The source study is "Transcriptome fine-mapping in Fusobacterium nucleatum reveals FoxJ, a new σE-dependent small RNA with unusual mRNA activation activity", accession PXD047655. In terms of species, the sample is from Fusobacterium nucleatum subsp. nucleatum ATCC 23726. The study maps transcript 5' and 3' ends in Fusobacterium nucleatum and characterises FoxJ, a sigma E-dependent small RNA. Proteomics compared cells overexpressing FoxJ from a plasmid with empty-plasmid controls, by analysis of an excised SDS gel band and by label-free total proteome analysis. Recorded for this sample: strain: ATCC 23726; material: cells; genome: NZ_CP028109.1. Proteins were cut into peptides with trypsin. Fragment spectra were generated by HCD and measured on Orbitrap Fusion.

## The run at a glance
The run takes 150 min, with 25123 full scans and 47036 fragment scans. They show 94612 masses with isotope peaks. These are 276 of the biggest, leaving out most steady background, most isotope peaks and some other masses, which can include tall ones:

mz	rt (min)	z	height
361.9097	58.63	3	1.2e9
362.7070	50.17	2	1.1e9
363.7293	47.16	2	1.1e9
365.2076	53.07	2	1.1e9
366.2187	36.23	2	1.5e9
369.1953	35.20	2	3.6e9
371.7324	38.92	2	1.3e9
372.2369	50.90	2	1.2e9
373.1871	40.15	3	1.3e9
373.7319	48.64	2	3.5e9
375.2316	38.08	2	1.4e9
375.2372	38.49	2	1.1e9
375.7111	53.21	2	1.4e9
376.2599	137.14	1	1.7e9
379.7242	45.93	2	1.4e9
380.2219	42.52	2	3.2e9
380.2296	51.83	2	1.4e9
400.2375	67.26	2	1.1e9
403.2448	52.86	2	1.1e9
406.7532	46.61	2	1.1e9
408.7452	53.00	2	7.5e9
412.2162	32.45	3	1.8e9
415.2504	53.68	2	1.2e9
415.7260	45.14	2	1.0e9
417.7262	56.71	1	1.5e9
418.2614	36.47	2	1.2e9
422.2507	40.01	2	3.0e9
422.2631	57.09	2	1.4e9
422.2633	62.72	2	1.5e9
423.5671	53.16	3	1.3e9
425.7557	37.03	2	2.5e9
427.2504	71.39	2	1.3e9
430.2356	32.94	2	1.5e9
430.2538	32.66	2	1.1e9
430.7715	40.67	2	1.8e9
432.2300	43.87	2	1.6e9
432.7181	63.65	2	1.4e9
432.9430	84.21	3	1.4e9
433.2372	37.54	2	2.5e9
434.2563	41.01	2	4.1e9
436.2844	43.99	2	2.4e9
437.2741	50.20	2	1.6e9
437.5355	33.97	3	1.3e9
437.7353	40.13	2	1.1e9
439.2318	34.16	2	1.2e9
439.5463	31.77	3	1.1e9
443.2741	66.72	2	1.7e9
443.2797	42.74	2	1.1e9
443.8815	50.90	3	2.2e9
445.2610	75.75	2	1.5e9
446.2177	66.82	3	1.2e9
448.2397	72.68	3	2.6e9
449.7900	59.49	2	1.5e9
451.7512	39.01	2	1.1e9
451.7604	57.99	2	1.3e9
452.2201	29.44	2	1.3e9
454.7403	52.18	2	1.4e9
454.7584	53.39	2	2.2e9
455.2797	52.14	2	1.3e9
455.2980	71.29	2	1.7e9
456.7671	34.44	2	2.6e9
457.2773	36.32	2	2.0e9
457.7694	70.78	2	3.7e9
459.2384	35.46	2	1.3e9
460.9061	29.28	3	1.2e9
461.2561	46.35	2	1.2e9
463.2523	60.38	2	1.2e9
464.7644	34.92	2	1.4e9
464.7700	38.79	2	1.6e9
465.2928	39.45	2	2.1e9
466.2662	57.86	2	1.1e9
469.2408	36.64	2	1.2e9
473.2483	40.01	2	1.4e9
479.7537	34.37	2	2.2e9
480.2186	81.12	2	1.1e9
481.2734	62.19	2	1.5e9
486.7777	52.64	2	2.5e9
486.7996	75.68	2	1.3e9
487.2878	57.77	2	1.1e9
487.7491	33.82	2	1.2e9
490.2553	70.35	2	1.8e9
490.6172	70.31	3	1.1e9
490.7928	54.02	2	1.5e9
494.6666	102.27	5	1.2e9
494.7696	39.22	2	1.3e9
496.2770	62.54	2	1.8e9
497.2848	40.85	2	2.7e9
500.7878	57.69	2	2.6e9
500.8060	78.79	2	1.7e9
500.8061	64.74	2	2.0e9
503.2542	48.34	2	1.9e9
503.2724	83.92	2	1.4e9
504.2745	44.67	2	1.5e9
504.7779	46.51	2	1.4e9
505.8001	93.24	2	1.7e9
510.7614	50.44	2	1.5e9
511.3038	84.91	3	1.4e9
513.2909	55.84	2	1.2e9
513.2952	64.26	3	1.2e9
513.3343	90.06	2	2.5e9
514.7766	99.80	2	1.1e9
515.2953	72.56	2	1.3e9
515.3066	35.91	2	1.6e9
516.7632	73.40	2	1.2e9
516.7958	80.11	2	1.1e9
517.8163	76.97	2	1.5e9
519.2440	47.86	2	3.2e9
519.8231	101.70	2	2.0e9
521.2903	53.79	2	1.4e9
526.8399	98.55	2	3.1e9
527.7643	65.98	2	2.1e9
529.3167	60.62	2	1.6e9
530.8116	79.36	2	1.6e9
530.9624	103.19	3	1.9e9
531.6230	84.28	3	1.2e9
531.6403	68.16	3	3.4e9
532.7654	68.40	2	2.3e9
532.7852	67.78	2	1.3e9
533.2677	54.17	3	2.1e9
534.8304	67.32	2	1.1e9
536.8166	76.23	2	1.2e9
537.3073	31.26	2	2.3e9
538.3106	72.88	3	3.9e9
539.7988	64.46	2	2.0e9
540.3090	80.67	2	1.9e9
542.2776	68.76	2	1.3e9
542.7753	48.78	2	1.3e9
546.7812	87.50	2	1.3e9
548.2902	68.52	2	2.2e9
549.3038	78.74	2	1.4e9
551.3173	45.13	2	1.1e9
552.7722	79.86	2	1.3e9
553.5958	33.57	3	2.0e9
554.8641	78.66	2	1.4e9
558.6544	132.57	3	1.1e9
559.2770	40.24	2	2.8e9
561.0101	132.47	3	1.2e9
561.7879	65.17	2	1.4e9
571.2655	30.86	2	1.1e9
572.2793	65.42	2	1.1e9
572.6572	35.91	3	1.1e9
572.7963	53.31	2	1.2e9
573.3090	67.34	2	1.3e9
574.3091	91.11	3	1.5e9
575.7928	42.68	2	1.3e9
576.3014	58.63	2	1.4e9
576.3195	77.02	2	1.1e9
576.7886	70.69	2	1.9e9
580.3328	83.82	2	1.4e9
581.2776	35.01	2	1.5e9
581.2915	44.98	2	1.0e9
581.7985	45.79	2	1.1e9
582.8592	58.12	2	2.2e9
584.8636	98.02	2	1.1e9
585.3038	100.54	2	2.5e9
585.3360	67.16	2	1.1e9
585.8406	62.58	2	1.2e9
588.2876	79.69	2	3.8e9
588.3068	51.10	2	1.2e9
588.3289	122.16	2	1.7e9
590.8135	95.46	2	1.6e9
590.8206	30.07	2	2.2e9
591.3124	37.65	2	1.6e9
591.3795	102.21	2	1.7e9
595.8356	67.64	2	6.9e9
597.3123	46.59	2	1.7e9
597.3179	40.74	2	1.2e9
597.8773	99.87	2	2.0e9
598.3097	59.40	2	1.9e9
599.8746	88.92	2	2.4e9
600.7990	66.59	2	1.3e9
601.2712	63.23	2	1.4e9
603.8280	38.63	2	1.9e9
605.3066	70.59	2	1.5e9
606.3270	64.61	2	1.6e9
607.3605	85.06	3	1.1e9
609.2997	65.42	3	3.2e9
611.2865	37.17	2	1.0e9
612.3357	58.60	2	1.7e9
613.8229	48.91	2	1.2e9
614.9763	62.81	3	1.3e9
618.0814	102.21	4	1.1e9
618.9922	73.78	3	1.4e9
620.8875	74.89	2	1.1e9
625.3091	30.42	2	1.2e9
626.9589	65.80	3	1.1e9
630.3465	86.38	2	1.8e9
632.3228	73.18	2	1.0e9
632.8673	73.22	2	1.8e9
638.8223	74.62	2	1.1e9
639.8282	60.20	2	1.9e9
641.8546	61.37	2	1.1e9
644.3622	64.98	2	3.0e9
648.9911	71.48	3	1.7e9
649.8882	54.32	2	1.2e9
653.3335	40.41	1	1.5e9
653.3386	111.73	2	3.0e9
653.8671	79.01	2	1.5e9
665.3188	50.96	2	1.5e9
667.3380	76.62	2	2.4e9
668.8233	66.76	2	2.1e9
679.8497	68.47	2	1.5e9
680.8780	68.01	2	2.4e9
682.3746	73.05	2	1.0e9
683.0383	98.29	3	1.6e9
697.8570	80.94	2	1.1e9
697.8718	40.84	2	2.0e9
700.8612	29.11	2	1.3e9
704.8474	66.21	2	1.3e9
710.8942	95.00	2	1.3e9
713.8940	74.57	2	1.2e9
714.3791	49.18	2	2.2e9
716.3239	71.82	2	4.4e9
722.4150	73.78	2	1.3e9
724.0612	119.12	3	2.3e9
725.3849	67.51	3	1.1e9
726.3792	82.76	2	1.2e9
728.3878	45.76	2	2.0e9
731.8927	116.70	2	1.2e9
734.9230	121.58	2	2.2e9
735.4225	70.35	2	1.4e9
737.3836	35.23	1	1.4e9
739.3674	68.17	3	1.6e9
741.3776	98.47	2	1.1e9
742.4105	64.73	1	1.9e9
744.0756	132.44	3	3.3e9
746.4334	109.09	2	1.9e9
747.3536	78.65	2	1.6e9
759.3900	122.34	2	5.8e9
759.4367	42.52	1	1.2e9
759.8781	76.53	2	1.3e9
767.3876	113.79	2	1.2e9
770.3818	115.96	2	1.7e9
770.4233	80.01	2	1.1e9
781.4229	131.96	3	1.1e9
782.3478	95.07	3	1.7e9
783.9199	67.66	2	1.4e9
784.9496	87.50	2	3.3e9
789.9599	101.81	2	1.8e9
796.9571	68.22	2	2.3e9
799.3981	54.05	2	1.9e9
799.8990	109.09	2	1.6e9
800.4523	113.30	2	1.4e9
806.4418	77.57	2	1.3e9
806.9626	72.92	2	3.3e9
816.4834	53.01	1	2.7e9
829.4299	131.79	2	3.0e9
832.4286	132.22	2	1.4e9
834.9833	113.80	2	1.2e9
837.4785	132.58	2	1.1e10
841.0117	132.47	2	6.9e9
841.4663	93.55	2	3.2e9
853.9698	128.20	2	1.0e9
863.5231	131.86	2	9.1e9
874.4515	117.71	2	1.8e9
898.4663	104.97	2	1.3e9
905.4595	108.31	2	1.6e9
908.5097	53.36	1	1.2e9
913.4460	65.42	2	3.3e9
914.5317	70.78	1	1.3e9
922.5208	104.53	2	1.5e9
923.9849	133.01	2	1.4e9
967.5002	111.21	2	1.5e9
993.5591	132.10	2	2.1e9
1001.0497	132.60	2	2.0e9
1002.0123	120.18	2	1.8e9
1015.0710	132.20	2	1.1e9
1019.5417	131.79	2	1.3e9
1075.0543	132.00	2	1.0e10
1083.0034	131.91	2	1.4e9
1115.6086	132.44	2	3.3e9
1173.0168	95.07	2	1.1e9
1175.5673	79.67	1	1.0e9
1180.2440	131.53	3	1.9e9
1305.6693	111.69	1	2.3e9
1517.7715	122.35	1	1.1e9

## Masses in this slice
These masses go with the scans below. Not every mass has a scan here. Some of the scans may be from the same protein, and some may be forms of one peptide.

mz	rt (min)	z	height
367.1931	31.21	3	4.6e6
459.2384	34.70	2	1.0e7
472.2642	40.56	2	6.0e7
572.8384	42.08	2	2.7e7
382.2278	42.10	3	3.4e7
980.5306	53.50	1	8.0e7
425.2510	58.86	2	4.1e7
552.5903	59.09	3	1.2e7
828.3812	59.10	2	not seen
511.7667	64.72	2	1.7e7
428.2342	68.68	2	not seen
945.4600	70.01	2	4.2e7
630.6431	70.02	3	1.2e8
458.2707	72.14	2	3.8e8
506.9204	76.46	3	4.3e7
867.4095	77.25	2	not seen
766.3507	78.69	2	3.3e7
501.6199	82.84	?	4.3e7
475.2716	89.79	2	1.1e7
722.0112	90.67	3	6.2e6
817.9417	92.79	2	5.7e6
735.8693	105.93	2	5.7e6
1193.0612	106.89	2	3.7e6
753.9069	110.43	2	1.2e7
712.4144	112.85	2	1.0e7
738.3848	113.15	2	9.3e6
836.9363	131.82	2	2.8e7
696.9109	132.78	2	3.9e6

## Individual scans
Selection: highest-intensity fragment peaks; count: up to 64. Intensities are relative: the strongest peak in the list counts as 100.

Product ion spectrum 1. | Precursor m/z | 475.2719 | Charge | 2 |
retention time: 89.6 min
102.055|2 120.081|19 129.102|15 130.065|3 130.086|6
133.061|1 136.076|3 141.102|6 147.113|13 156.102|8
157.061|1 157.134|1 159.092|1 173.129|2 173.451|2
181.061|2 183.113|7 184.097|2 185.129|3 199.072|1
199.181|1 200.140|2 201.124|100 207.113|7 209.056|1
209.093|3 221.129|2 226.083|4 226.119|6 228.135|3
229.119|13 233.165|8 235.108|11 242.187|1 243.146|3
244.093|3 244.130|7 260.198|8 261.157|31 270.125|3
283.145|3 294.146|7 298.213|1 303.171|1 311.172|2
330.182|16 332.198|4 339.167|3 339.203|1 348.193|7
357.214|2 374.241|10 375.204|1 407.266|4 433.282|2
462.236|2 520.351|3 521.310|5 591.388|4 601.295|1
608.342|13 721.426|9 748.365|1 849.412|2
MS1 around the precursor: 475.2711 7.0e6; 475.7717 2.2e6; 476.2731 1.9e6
Top hit: DIISFINK [almost certain]
Ions assigned: 120.081: immonium F, 129.102: y1-H2O, 130.086: y1-NH3, 147.113: y1, 200.140: internal-IN-CO, 201.124: a2, 207.113: internal-SF-CO, 228.135: internal-IN, 229.119: b2, 235.108: internal-SF, 243.146: y2-H2O, 244.130: y2-NH3, 261.157: y2, 330.182: internal-ISF-H2O, 348.193: internal-ISF, 357.214: y3-NH3, 374.241: y3, 375.204: internal-FIN, 462.236: internal-SFIN, 521.310: y4, 608.342: y5, 721.426: y6

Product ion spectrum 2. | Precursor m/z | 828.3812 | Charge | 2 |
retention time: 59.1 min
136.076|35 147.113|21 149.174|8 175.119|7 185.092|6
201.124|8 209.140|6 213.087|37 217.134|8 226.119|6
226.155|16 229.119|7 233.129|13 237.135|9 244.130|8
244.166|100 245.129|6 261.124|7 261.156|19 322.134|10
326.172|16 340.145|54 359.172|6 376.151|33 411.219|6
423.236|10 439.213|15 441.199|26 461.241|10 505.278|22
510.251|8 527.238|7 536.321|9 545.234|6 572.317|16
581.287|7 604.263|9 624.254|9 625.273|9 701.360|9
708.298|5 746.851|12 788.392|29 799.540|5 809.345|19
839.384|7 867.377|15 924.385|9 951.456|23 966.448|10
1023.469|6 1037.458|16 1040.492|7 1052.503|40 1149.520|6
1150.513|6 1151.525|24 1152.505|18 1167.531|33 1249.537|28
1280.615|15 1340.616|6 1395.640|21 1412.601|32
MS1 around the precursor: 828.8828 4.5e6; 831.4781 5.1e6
Top hit: YPDLDTYSEGRDPK [almost certain]
Ions assigned: 136.076: immonium Y, 147.113: y1, 185.092: internal-PD-CO, 201.124: internal-DL-CO, 213.087: internal-PD, 226.155: y2-H2O, 229.119: internal-DL, 233.129: a2, 244.166: y2, 261.124: b2, 326.172: internal-PDL, 376.151: b3, 441.199: internal-PDLD, 572.317: y5, 604.263: b5, 701.360: y6, 746.851: y13(2+), 788.392: y7, 951.456: y8, 1052.503: y9, 1149.520: y10-H2O, 1150.513: y10-NH3, 1167.531: y10, 1280.615: y11, 1395.640: y12, 1412.601: b12

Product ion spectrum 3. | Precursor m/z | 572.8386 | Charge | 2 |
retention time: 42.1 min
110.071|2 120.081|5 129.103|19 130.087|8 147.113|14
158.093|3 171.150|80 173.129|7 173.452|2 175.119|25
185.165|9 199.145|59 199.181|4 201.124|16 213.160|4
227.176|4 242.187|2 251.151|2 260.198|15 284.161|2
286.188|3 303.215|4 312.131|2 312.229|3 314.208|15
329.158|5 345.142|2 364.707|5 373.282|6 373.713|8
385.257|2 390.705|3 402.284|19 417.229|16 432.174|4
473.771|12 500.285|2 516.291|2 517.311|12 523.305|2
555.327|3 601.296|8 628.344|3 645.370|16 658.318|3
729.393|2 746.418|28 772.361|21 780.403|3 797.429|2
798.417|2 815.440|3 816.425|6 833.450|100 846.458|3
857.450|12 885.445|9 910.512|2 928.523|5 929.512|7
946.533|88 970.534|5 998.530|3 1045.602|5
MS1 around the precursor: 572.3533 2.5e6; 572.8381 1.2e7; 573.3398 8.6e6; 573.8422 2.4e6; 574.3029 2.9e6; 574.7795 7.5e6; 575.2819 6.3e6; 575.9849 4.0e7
Top hit: VVISTQDVKR [almost certain]
Ions assigned: 158.093: y1-NH3, 171.150: a2, 173.129: internal-IS-CO, 175.119: y1, 185.165: internal-VI-CO, 199.145: b2, 201.124: internal-IS, 213.160: internal-VI, 286.188: y2-NH3, 303.215: y2, 312.229: b3, 345.142: internal-TQD, 364.707: y6-H2O(2+), 373.713: y6(2+), 385.257: y3-NH3, 402.284: y3, 417.229: y7(2+), 432.174: internal-STQD, 473.771: y8(2+), 500.285: y4-NH3, 517.311: y4, 523.305: y9(2+), 628.344: y5-NH3, 645.370: y5, 729.393: y6-NH3, 746.418: y6, 815.440: y7-H2O, 816.425: y7-NH3, 833.450: y7, 928.523: y8-H2O, 929.512: y8-NH3, 946.533: y8, 1045.602: y9

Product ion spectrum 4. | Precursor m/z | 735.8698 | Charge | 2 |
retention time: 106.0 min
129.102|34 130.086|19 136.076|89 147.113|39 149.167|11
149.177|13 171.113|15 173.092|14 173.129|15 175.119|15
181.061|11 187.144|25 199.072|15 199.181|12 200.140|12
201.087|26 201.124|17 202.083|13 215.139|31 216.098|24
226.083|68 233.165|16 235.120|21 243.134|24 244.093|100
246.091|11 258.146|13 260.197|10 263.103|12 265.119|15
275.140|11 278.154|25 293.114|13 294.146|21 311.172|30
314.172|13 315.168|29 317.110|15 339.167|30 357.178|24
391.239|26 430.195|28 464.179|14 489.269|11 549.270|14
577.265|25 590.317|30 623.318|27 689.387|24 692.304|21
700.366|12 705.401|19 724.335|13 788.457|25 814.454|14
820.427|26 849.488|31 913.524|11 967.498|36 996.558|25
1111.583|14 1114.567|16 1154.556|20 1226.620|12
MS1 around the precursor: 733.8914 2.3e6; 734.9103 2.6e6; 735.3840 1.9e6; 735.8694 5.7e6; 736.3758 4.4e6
Top hit: ENLFFDSNIIMK [almost certain]
Ions assigned: 129.102: y1-H2O, 130.086: y1-NH3, 147.113: y1, 216.098: a2, 226.083: b2-H2O, 244.093: b2, 278.154: y2, 315.168: internal-SNI, 317.110: internal-DSN, 339.167: b3-H2O, 357.178: b3, 391.239: y3, 430.195: internal-DSNI, 464.179: internal-FDSN, 549.270: y9-NH3(2+), 705.401: y6, 820.427: y7, 967.498: y8, 1114.567: y9

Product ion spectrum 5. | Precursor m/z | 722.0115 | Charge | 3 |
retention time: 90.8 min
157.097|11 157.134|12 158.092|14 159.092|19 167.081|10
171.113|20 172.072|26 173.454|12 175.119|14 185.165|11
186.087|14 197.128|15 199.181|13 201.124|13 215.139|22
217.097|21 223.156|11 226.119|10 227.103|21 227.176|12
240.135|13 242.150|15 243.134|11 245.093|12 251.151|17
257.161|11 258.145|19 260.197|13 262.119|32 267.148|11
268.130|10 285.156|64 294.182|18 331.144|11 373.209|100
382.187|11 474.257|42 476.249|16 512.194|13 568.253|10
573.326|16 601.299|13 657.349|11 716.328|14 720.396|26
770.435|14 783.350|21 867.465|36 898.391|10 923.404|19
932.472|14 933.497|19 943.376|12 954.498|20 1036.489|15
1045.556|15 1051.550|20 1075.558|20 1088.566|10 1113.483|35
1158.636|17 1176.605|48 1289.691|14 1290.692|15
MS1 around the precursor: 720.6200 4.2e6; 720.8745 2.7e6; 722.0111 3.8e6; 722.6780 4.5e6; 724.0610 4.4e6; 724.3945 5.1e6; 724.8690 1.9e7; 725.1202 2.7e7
Top hit: GLC[Carbamidomethyl]PFHADTNPSFFVTPEK [almost certain]
Ions assigned: 171.113: b2, 258.145: y2-H2O, 331.144: b3, 373.209: y3, 382.187: internal-PFH, 474.257: y4, 568.253: internal-PFHAD, 573.326: y5, 720.396: y6, 867.465: y7, 898.391: b8, 954.498: y8, 1051.550: y9, 1113.483: b10

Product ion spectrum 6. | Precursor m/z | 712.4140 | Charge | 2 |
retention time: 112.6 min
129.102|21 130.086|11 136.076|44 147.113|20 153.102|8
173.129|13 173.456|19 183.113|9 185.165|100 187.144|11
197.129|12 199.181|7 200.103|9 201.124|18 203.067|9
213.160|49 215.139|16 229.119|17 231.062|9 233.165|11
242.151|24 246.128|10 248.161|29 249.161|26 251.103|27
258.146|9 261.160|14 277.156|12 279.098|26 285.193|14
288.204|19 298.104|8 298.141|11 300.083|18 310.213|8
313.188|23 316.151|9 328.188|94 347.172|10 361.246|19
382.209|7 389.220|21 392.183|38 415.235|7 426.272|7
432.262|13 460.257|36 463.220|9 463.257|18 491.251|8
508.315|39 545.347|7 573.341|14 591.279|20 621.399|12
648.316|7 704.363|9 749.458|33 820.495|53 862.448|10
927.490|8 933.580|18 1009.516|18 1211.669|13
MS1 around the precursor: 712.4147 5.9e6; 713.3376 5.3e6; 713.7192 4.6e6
Top hit: VLDYIAGAIFITK [almost certain]
Ions assigned: 129.102: y1-H2O, 130.086: y1-NH3, 136.076: immonium Y, 147.113: y1, 185.165: a2, 187.144: internal-IT-CO, 197.129: internal-IT-H2O, 200.103: internal-AGA, 201.124: internal-LD-CO, 213.160: b2, 215.139: internal-IT, 229.119: internal-LD, 233.165: internal-IF-CO, 242.151: internal-IAG, 248.161: y2, 249.161: internal-YI-CO, 251.103: internal-DY-CO, 261.160: internal-IF, 277.156: internal-YI, 279.098: internal-DY, 313.188: internal-IAGA, 328.188: b3, 361.246: y3, 389.220: internal-GAIF, 392.183: internal-LDY, 463.220: internal-DYIA, 463.257: a4, 491.251: b4, 508.315: y4, 621.399: y5, 749.458: y7, 820.495: y8, 933.580: y9, 1211.669: y11

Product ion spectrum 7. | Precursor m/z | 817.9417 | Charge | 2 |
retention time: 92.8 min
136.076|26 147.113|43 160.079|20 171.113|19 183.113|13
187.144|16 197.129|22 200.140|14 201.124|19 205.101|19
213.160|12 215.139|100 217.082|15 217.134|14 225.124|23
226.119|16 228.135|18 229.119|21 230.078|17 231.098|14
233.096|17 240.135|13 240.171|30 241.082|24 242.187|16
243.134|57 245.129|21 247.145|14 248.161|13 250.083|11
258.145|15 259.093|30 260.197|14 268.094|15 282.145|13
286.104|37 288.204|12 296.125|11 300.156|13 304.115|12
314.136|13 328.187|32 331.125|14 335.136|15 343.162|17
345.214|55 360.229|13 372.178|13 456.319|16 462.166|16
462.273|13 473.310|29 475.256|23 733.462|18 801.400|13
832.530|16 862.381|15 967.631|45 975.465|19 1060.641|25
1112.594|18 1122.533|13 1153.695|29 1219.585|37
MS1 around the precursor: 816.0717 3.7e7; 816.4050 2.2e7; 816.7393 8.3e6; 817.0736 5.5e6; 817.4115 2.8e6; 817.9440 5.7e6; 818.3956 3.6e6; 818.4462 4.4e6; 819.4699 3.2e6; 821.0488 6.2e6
Top hit: MTDNIDIVFLKPTK [almost certain]
Ions assigned: 147.113: y1, 205.101: a2, 233.096: b2, 248.161: y2, 328.187: y3-NH3, 331.125: internal-TDN, 343.162: internal-DNI, 345.214: y3, 360.229: internal-IVF, 462.166: b4, 473.310: y4, 475.256: internal-DIVF, 733.462: y6, 832.530: y7, 1060.641: y9

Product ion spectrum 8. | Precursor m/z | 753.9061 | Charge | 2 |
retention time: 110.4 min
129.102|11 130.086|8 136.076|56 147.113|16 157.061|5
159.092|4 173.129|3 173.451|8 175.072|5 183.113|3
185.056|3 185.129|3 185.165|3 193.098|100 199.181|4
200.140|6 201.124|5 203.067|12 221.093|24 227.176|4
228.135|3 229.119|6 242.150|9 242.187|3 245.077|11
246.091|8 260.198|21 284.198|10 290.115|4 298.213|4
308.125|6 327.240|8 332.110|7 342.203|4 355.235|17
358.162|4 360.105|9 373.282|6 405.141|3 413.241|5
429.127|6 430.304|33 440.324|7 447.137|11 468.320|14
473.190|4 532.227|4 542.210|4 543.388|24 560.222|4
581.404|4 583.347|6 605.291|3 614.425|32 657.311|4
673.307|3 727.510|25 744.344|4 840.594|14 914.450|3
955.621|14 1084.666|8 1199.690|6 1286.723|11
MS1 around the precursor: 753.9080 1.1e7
Top hit: GYSDEDLLALGLIK [almost certain]
Ions assigned: 129.102: y1-H2O, 130.086: y1-NH3, 136.076: immonium Y, 147.113: y1, 175.072: internal-SD-CO, 185.056: internal-SD-H2O, 185.129: internal-LA, 193.098: a2, 199.181: internal-LL-CO, 201.124: internal-DL-CO, 203.067: internal-SD, 221.093: b2, 227.176: internal-LL, 229.119: internal-DL, 242.150: internal-ALG, 242.187: y2-H2O, 245.077: internal-DE, 260.198: y2, 284.198: internal-LGL, 290.115: b3-H2O, 298.213: internal-LLA, 308.125: b3, 332.110: internal-SDE, 342.203: internal-DLL, 355.235: internal-LALG, 358.162: internal-EDL, 360.105: internal-DED, 373.282: y3, 405.141: b4-H2O, 413.241: internal-DLLA, 430.304: y4, 447.137: internal-SDED, 473.190: internal-DEDL, 543.388: y5, 614.425: y6, 727.510: y7, 840.594: y8, 955.621: y9, 1084.666: y10, 1199.690: y11, 1286.723: y12

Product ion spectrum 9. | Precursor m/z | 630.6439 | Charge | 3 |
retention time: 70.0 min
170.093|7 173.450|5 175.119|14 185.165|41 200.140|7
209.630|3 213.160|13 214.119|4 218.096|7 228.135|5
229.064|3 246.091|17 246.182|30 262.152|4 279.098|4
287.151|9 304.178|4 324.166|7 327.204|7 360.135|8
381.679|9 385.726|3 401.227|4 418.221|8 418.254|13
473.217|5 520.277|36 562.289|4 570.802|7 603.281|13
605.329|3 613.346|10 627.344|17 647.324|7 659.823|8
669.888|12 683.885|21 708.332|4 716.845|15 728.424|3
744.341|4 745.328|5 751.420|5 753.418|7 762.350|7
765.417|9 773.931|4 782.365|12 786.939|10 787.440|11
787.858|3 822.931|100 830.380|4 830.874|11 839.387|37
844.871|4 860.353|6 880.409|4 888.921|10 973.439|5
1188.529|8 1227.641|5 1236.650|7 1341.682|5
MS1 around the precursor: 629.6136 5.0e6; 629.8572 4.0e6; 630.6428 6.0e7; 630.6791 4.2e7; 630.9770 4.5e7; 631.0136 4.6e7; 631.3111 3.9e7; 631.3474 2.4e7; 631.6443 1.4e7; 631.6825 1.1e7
Top hit: IVNMNLSQLDDNDSRR [almost certain]
Ions assigned: 175.119: y1, 185.165: a2, 209.630: y3(2+), 213.160: b2, 324.166: y5(2+), 327.204: b3, 360.135: internal-NMN, 381.679: y6(2+), 401.227: y3-NH3, 418.254: y3, 473.217: internal-NMNL, 603.281: y10(2+), 647.324: y5, 659.823: y11(2+), 708.332: y12-NH3(2+), 716.845: y12(2+), 744.341: y6-H2O, 745.328: y6-NH3, 762.350: y6, 782.365: y13(2+), 830.380: y14-H2O(2+), 830.874: y14-NH3(2+), 839.387: y14(2+), 860.353: y7-NH3, 880.409: y15-NH3(2+), 888.921: y15(2+), 973.439: y8-NH3, 1188.529: y10-NH3

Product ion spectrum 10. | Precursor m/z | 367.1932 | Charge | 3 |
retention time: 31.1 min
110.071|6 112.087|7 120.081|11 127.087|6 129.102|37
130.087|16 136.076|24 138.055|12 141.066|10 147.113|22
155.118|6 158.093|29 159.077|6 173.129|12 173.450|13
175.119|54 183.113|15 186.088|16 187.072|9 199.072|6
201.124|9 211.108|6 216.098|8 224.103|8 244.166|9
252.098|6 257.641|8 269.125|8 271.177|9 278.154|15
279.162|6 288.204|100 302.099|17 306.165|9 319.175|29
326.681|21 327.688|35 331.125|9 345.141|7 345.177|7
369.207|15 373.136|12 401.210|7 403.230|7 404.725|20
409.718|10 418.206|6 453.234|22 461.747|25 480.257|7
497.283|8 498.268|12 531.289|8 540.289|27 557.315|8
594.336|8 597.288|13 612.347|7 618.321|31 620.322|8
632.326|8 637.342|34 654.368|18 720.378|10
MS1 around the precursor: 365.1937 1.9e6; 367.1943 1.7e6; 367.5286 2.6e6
Top hit: LNAM[Oxidation]PPRER [almost certain]
Ions assigned: 112.087: immonium R-NH3, 158.093: y1-NH3, 175.119: y1, 211.108: b2-NH3, 271.177: a3, 279.162: y4(2+), 319.175: y5-NH3(2+), 327.688: y5(2+), 369.207: y6-CH4SO(2+), 401.210: y6(2+), 480.257: internal-PPRE, 540.289: y4-NH3, 557.315: y4, 637.342: y5-NH3, 654.368: y5

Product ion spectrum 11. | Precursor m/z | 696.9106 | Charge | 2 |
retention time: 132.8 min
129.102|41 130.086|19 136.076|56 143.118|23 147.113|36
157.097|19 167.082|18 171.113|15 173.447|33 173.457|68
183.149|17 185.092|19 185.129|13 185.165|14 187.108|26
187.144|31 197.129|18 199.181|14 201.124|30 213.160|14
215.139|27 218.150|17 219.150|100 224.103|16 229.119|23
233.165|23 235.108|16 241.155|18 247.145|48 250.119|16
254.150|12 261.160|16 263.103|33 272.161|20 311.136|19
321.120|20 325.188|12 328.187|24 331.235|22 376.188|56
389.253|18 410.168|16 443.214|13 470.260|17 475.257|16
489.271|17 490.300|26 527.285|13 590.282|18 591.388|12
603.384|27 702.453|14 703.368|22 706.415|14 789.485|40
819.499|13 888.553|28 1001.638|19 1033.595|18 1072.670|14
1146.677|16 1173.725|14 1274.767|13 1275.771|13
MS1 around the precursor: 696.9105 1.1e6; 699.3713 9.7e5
Top hit: VFLDVLDFIIAK [almost certain]
Ions assigned: 129.102: y1-H2O, 130.086: y1-NH3, 147.113: y1, 201.124: y2-NH3, 218.150: y2, 219.150: a2, 247.145: b2, 328.187: internal-LDV, 331.235: y3, 376.188: internal-FLD, 443.214: internal-DVLD, 475.257: b4, 489.271: internal-LDFI, 591.388: y5, 706.415: y6, 819.499: y7, 1033.595: y9, 1146.677: y10
Probably co-isolated: DGPSAGITITTAIVSVLTNKK, 3+, precursor 696.06. Ions: 389.253: y3, 490.300: y4, 603.384: y5, 702.453: y6, 789.485: y7, 888.553: y8, 1001.638: y9, 1072.670: y10, 1173.725: y11, 1274.767: y12

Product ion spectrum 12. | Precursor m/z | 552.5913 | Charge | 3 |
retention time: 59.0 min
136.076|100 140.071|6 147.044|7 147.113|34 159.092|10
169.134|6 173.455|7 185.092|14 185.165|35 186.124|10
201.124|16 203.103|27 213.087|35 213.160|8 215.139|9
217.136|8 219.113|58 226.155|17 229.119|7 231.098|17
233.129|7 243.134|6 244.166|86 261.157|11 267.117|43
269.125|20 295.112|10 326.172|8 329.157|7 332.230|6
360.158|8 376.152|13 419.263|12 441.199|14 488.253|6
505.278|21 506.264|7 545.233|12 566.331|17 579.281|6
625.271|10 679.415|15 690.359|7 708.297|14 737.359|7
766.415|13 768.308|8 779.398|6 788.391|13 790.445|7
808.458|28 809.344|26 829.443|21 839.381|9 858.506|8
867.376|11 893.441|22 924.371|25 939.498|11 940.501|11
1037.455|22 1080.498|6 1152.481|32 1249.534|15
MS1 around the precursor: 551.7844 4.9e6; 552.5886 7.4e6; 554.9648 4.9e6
Same neutral mass as scan 2, in a different charge state and at about the same time. The peaks in common include that scan's b3, y1, y2 and y7.
Top hit: YPDLDTYSEGRDPK [highly likely]
Ions assigned: 136.076: immonium Y, 147.113: y1, 226.155: y2-H2O, 233.129: a2, 244.166: y2, 326.172: internal-PDL, 329.157: internal-GRD, 376.152: b3, 441.199: internal-PDLD, 788.391: y7

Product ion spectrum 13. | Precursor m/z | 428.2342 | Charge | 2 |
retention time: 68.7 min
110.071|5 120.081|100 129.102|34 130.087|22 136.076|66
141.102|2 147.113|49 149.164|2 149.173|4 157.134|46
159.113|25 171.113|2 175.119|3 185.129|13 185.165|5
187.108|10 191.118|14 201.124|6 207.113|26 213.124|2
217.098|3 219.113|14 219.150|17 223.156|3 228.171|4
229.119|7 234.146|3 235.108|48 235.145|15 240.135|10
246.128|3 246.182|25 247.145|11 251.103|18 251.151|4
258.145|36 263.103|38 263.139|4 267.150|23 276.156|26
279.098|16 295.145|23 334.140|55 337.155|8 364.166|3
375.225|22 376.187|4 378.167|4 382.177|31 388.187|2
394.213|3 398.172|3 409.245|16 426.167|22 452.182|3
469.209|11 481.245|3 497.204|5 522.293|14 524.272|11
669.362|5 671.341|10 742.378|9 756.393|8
Top hit: VSFFVEK [almost certain]
Ions assigned: 120.081: immonium F, 129.102: y1-H2O, 130.087: y1-NH3, 147.113: y1, 159.113: a2, 187.108: b2, 258.145: y2-H2O, 276.156: y2, 364.166: internal-SFF-H2O, 375.225: y3, 376.187: internal-FVE, 382.177: internal-SFF, 394.213: internal-FFV, 481.245: b4, 522.293: y4, 669.362: y5, 756.393: y6

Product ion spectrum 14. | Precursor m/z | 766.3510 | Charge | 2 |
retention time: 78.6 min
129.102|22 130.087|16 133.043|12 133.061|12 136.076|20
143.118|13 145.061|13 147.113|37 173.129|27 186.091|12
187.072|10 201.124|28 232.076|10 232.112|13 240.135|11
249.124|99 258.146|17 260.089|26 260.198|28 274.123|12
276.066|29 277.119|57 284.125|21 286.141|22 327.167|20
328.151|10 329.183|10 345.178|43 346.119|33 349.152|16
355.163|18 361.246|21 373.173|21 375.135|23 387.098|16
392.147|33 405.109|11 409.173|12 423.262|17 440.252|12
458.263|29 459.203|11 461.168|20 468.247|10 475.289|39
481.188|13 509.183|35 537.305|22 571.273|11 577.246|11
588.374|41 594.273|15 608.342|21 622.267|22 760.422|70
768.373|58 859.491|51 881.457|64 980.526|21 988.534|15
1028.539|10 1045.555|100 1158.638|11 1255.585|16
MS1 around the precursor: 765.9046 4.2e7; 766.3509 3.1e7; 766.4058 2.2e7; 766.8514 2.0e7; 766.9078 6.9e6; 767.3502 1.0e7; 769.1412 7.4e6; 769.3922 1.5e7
Top hit: FEDC[Carbamidomethyl]VIC[Carbamidomethyl]ANYIK [almost certain]
Ions assigned: 129.102: y1-H2O, 130.087: y1-NH3, 133.043: immonium C(cam), 136.076: immonium Y, 147.113: y1, 249.124: a2, 260.198: y2, 277.119: b2, 346.119: internal-C[Carbamidomethyl]AN, 349.152: internal-ANY, 375.135: internal-DC[Carbamidomethyl]V, 387.098: internal-EDC[Carbamidomethyl]-H2O, 392.147: b3, 405.109: internal-EDC[Carbamidomethyl], 423.262: y3, 459.203: internal-IC[Carbamidomethyl]AN, 509.183: internal-C[Carbamidomethyl]ANY, 537.305: y4, 608.342: y5, 768.373: y6, 881.457: y7, 980.526: y8, 1255.585: y10

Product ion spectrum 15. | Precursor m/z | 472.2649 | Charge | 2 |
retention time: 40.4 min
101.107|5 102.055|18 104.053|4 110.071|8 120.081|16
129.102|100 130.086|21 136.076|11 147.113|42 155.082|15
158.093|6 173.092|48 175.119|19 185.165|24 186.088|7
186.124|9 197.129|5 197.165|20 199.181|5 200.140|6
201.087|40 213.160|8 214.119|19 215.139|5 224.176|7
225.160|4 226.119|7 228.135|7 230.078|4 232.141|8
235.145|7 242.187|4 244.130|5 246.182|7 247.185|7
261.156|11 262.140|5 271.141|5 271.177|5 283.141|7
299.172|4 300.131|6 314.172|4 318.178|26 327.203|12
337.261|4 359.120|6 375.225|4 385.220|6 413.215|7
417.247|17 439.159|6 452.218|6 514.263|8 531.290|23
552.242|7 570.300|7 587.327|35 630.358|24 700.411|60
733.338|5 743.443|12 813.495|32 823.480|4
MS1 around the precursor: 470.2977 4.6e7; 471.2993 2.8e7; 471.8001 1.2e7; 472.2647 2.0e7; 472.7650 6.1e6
Top hit: AEIVNVGNK [almost certain]
Ions assigned: 101.107: immonium K, 102.055: immonium E, 129.102: y1-H2O, 130.086: y1-NH3, 147.113: y1, 173.092: a2, 201.087: b2, 244.130: y2-NH3, 261.156: y2, 271.141: internal-NVG, 314.172: b3, 318.178: y3, 327.203: internal-IVN, 417.247: y4, 514.263: y5-NH3, 531.290: y5, 630.358: y6, 743.443: y7

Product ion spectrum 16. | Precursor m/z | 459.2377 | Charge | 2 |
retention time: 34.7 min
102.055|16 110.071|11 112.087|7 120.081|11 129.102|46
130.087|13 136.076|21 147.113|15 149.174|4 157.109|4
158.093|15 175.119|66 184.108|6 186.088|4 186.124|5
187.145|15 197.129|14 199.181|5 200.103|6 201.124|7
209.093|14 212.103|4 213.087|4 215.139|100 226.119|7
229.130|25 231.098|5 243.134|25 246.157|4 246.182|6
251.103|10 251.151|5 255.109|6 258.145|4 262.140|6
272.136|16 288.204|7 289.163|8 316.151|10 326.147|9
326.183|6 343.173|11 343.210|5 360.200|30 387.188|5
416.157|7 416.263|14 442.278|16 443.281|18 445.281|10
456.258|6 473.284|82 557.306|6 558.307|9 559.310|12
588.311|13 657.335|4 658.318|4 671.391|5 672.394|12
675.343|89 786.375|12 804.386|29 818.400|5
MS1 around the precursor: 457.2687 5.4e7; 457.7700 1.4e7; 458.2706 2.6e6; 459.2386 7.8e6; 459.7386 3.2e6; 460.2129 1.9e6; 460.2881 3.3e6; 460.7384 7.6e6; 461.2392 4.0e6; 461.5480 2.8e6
Top hit: LESDIANR [almost certain]
Ions assigned: 102.055: immonium E, 112.087: immonium R-NH3, 157.109: y1-H2O, 158.093: y1-NH3, 175.119: y1, 186.088: internal-AN, 215.139: a2, 243.134: b2, 272.136: y2-NH3, 289.163: y2, 316.151: internal-SDI, 343.173: y3-NH3, 360.200: y3, 387.188: internal-SDIA, 456.258: y4-NH3, 473.284: y4, 588.311: y5, 657.335: y6-H2O, 658.318: y6-NH3, 675.343: y6, 786.375: y7-H2O, 804.386: y7

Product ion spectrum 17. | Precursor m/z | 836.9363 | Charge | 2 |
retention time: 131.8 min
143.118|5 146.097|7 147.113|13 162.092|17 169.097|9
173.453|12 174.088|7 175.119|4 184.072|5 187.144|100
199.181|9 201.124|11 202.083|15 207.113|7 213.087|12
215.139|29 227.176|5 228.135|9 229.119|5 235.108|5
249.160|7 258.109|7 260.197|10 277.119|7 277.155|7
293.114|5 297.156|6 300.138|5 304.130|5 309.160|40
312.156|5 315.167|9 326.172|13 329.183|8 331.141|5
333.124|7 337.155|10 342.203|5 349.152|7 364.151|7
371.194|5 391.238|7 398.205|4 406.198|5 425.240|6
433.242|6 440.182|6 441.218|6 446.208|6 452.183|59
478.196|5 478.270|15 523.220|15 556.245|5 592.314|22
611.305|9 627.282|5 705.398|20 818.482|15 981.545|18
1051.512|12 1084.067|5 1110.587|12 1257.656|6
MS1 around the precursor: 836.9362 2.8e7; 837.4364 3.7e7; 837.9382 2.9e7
Top hit: TLNSFEYLLNSMIK [more likely than not]; else TLNSFEYILNSMIK [less likely]
Ions assigned under the best match: 147.113: y1, 187.144: a2, 215.139: b2, 260.197: y2, 297.156: internal-LNS-H2O, 312.156: b3-NH3, 315.167: internal-LNS, 329.183: b3, 331.141: internal-NSF-H2O, 333.124: internal-NSM, 349.152: internal-NSF, 364.151: internal-SFE, 391.238: y3, 398.205: b4-H2O, 406.198: internal-EYL, 440.182: internal-FEY, 446.208: internal-LNSM, 478.196: internal-NSFE, 478.270: y4, 592.314: y5, 705.398: y6, 818.482: y7, 981.545: y8, 1110.587: y9, 1257.656: y10

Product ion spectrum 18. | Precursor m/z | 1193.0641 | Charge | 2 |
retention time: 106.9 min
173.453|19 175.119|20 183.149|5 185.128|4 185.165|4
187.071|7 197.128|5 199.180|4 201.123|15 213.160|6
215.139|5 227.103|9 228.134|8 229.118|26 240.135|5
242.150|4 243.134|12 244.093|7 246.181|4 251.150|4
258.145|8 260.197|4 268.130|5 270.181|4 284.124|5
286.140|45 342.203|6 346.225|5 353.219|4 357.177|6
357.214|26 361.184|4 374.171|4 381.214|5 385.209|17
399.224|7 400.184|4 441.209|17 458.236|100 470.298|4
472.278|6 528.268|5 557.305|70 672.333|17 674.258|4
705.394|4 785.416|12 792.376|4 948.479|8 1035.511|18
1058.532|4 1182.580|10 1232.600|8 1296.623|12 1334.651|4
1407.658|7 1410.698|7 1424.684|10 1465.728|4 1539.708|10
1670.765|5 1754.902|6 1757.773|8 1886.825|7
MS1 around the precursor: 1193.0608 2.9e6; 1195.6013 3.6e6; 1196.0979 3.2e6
Top hit: none found

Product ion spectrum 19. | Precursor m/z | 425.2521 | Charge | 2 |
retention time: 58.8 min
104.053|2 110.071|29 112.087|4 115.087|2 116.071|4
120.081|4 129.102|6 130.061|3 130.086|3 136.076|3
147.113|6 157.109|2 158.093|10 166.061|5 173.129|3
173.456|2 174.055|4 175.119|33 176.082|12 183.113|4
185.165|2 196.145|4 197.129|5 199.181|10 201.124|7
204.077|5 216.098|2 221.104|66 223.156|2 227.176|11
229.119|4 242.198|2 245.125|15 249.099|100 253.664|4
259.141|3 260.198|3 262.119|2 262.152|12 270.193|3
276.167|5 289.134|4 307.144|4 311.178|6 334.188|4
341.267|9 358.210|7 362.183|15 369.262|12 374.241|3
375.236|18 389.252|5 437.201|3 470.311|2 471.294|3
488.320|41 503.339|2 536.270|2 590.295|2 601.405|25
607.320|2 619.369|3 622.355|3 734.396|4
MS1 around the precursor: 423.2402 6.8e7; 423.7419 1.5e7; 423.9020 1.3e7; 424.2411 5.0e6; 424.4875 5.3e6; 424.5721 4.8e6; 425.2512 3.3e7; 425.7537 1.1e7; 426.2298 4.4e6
Top hit: QHIPNLK [about even]
Ions assigned: 110.071: immonium H, 129.102: y1-H2O, 130.086: y1-NH3, 147.113: y1, 249.099: b2-NH3, 260.198: y2, 362.183: b3-NH3, 374.241: y3, 471.294: y4

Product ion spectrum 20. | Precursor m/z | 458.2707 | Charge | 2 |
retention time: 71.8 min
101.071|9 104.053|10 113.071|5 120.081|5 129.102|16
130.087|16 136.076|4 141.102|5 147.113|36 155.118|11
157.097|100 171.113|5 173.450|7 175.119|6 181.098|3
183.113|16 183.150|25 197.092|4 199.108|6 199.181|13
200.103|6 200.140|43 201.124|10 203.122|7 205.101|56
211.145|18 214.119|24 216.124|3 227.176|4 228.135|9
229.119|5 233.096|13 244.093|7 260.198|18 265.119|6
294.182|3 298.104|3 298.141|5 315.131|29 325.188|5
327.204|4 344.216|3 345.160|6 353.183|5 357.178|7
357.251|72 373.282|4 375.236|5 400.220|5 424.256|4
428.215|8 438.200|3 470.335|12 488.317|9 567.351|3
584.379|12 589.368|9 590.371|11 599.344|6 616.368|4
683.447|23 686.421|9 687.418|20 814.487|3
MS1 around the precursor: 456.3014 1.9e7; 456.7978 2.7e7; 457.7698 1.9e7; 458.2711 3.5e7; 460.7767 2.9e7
Top hit: no confident match

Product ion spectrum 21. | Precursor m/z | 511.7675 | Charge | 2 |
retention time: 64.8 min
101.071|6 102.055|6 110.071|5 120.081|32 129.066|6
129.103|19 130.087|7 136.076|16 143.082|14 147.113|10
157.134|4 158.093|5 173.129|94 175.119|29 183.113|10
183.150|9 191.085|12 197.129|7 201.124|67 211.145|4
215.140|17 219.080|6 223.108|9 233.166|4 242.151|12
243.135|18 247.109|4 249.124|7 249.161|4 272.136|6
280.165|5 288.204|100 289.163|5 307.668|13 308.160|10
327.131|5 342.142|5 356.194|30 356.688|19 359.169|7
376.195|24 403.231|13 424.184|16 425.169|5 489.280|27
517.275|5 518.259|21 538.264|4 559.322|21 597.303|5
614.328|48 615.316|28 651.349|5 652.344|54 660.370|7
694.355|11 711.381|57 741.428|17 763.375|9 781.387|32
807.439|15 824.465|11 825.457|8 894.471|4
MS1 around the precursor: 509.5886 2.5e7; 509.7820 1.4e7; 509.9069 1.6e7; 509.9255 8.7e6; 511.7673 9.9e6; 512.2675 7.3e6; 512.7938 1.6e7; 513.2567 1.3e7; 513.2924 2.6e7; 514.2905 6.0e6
Top hit: GALEYLSNR [almost certain]
Ions assigned: 101.071: a2, 102.055: immonium E, 129.066: b2, 136.076: immonium Y, 158.093: y1-NH3, 175.119: y1, 242.151: b3, 272.136: y2-NH3, 289.163: y2, 359.169: y3-NH3, 376.195: y3, 489.280: y4, 652.344: y5, 763.375: y6-H2O, 781.387: y6, 894.471: y7

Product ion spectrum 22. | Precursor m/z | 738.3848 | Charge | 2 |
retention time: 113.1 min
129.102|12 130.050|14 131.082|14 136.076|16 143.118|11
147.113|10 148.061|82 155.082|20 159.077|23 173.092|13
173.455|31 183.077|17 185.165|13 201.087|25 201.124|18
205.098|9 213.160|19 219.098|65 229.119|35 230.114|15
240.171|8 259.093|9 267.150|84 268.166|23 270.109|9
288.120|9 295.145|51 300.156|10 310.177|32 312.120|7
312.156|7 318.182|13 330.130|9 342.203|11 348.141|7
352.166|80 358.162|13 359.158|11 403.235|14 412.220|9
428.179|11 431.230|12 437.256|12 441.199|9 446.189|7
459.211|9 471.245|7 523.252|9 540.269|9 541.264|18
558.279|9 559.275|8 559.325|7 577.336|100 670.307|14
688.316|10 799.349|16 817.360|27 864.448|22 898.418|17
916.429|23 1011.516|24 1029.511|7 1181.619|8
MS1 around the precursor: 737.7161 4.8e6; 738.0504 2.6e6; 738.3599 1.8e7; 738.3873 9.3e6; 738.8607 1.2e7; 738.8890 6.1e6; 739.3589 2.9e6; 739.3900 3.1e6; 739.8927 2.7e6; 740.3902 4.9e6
Top hit: FFGLFGTEPGIYK [almost certain]
Ions assigned: 129.102: y1-H2O, 136.076: immonium Y, 147.113: y1, 267.150: a2, 268.166: internal-PGI, 270.109: internal-GTE-H2O, 288.120: internal-GTE, 295.145: b2, 310.177: y2, 318.182: internal-FGL, 352.166: b3, 431.230: internal-PGIY, 577.336: y5, 864.448: y8, 1011.516: y9, 1181.619: y11
Probably co-isolated: SAAESIEEVIVEAE, 2+, precursor 738.36. Ions: 148.061: y1, 159.077: b2, 219.098: y2, 230.114: b3, 348.141: y3, 359.158: b4, 446.189: b5, 559.275: b6, 688.316: b7, 817.360: b8, 916.429: b9, 1029.511: b10

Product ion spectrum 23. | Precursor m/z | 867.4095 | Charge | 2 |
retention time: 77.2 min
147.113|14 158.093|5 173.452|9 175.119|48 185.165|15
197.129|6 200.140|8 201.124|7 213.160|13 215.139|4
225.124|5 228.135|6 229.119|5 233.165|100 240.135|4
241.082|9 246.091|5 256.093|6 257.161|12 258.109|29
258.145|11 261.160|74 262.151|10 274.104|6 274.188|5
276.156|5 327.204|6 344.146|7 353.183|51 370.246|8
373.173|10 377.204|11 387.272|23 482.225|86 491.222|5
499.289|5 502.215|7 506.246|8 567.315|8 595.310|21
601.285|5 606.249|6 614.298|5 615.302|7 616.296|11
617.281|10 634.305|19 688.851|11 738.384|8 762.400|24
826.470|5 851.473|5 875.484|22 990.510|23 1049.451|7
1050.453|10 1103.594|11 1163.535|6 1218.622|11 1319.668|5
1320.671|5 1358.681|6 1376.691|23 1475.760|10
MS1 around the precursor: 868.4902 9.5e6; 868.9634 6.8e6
Against scan 9, this peptide measures about 156.11 Da lighter. The peaks in common include that scan's b2, b3 and y1. Shifted by that mass: scan 9's y3 to 262.151 (y2 here), y5 to 491.222 (y4 here), y6 to 606.249 (y5 here).
Top hit: IVNMNLSQLDDNDSR [highly likely]
Ions assigned: 158.093: y1-NH3, 175.119: y1, 185.165: a2, 213.160: b2, 262.151: y2, 327.204: b3, 491.222: y4, 606.249: y5, 1049.451: y9

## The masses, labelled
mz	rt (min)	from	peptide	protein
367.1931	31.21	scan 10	LNAM[Oxidation]PPRER	R3H domain protein (D5RE69)
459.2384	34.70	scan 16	LESDIANR	dnaG
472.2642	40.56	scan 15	AEIVNVGNK	Cell division protein SepF (D5RA54)
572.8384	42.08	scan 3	VVISTQDVKR	Uncharacterized protein (D5REG4)
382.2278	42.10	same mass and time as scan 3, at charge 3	VVISTQDVKR	Uncharacterized protein (D5REG4)
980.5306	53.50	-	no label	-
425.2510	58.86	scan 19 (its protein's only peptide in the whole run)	QHIPNLK (uncertain)	Replication protein (A0A323TTW4), if the peptide is right (rests on one peptide)
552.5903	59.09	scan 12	YPDLDTYSEGRDPK	R3H domain protein (D5RE69)
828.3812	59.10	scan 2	YPDLDTYSEGRDPK	R3H domain protein (D5RE69)
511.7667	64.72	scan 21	GALEYLSNR	dnaG
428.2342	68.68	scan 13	VSFFVEK	R3H domain protein (D5RE69)
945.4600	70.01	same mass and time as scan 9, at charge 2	IVNMNLSQLDDNDSRR	Cell division protein SepF (D5RA54)
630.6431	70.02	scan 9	IVNMNLSQLDDNDSRR	Cell division protein SepF (D5RA54)
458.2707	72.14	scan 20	no label	-
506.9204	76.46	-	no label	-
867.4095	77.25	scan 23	IVNMNLSQLDDNDSR	Cell division protein SepF (D5RA54)
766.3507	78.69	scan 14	FEDC[Carbamidomethyl]VIC[Carbamidomethyl]ANYIK	Cell division protein SepF (D5RA54)
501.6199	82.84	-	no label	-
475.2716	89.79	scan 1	DIISFINK	Uncharacterized protein (D5REG4)
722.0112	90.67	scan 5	GLC[Carbamidomethyl]PFHADTNPSFFVTPEK	dnaG
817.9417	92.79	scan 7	MTDNIDIVFLKPTK	Cell division protein SepF (D5RA54)
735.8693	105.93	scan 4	ENLFFDSNIIMK	dnaG
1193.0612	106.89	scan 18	no label	-
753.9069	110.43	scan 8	GYSDEDLLALGLIK	dnaG
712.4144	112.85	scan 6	VLDYIAGAIFITK	Cell division protein SepF (D5RA54)
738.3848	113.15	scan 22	FFGLFGTEPGIYK	R3H domain protein (D5RE69)
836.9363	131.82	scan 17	TLNSFEYLLNSMIK (I or L uncertain)	R3H domain protein (D5RE69)
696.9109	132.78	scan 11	VFLDVLDFIIAK	Uncharacterized protein (D5REG4)

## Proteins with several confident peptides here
- Scans 1, 3 and 11: 3 peptides of Uncharacterized protein (HMPREF0397_1599, D5REG4). These scans cover residues 146-155, 189-200 and 223-230 of its 265 residues.
- Scans 2, 10, 12, 13, 17 and 22: 5 peptides of R3H domain protein (HMPREF0397_1504, D5RE69). These scans cover residues 47-59, 112-118, 154-167, 206-214 and 224-237 of its 247 residues.
- Scans 4, 5, 8, 16 and 21: 5 peptides of DNA primase (dnaG, D5RBS5). These scans cover residues 36-54, 132-140, 170-183, 478-485 and 496-507 of its 603 residues.
- Scans 6, 7, 9, 14, 15 and 23: 6 peptides of Cell division protein SepF (HMPREF0397_0089, D5RA54). These scans cover residues 1-26 and 30-67 of its 98 residues.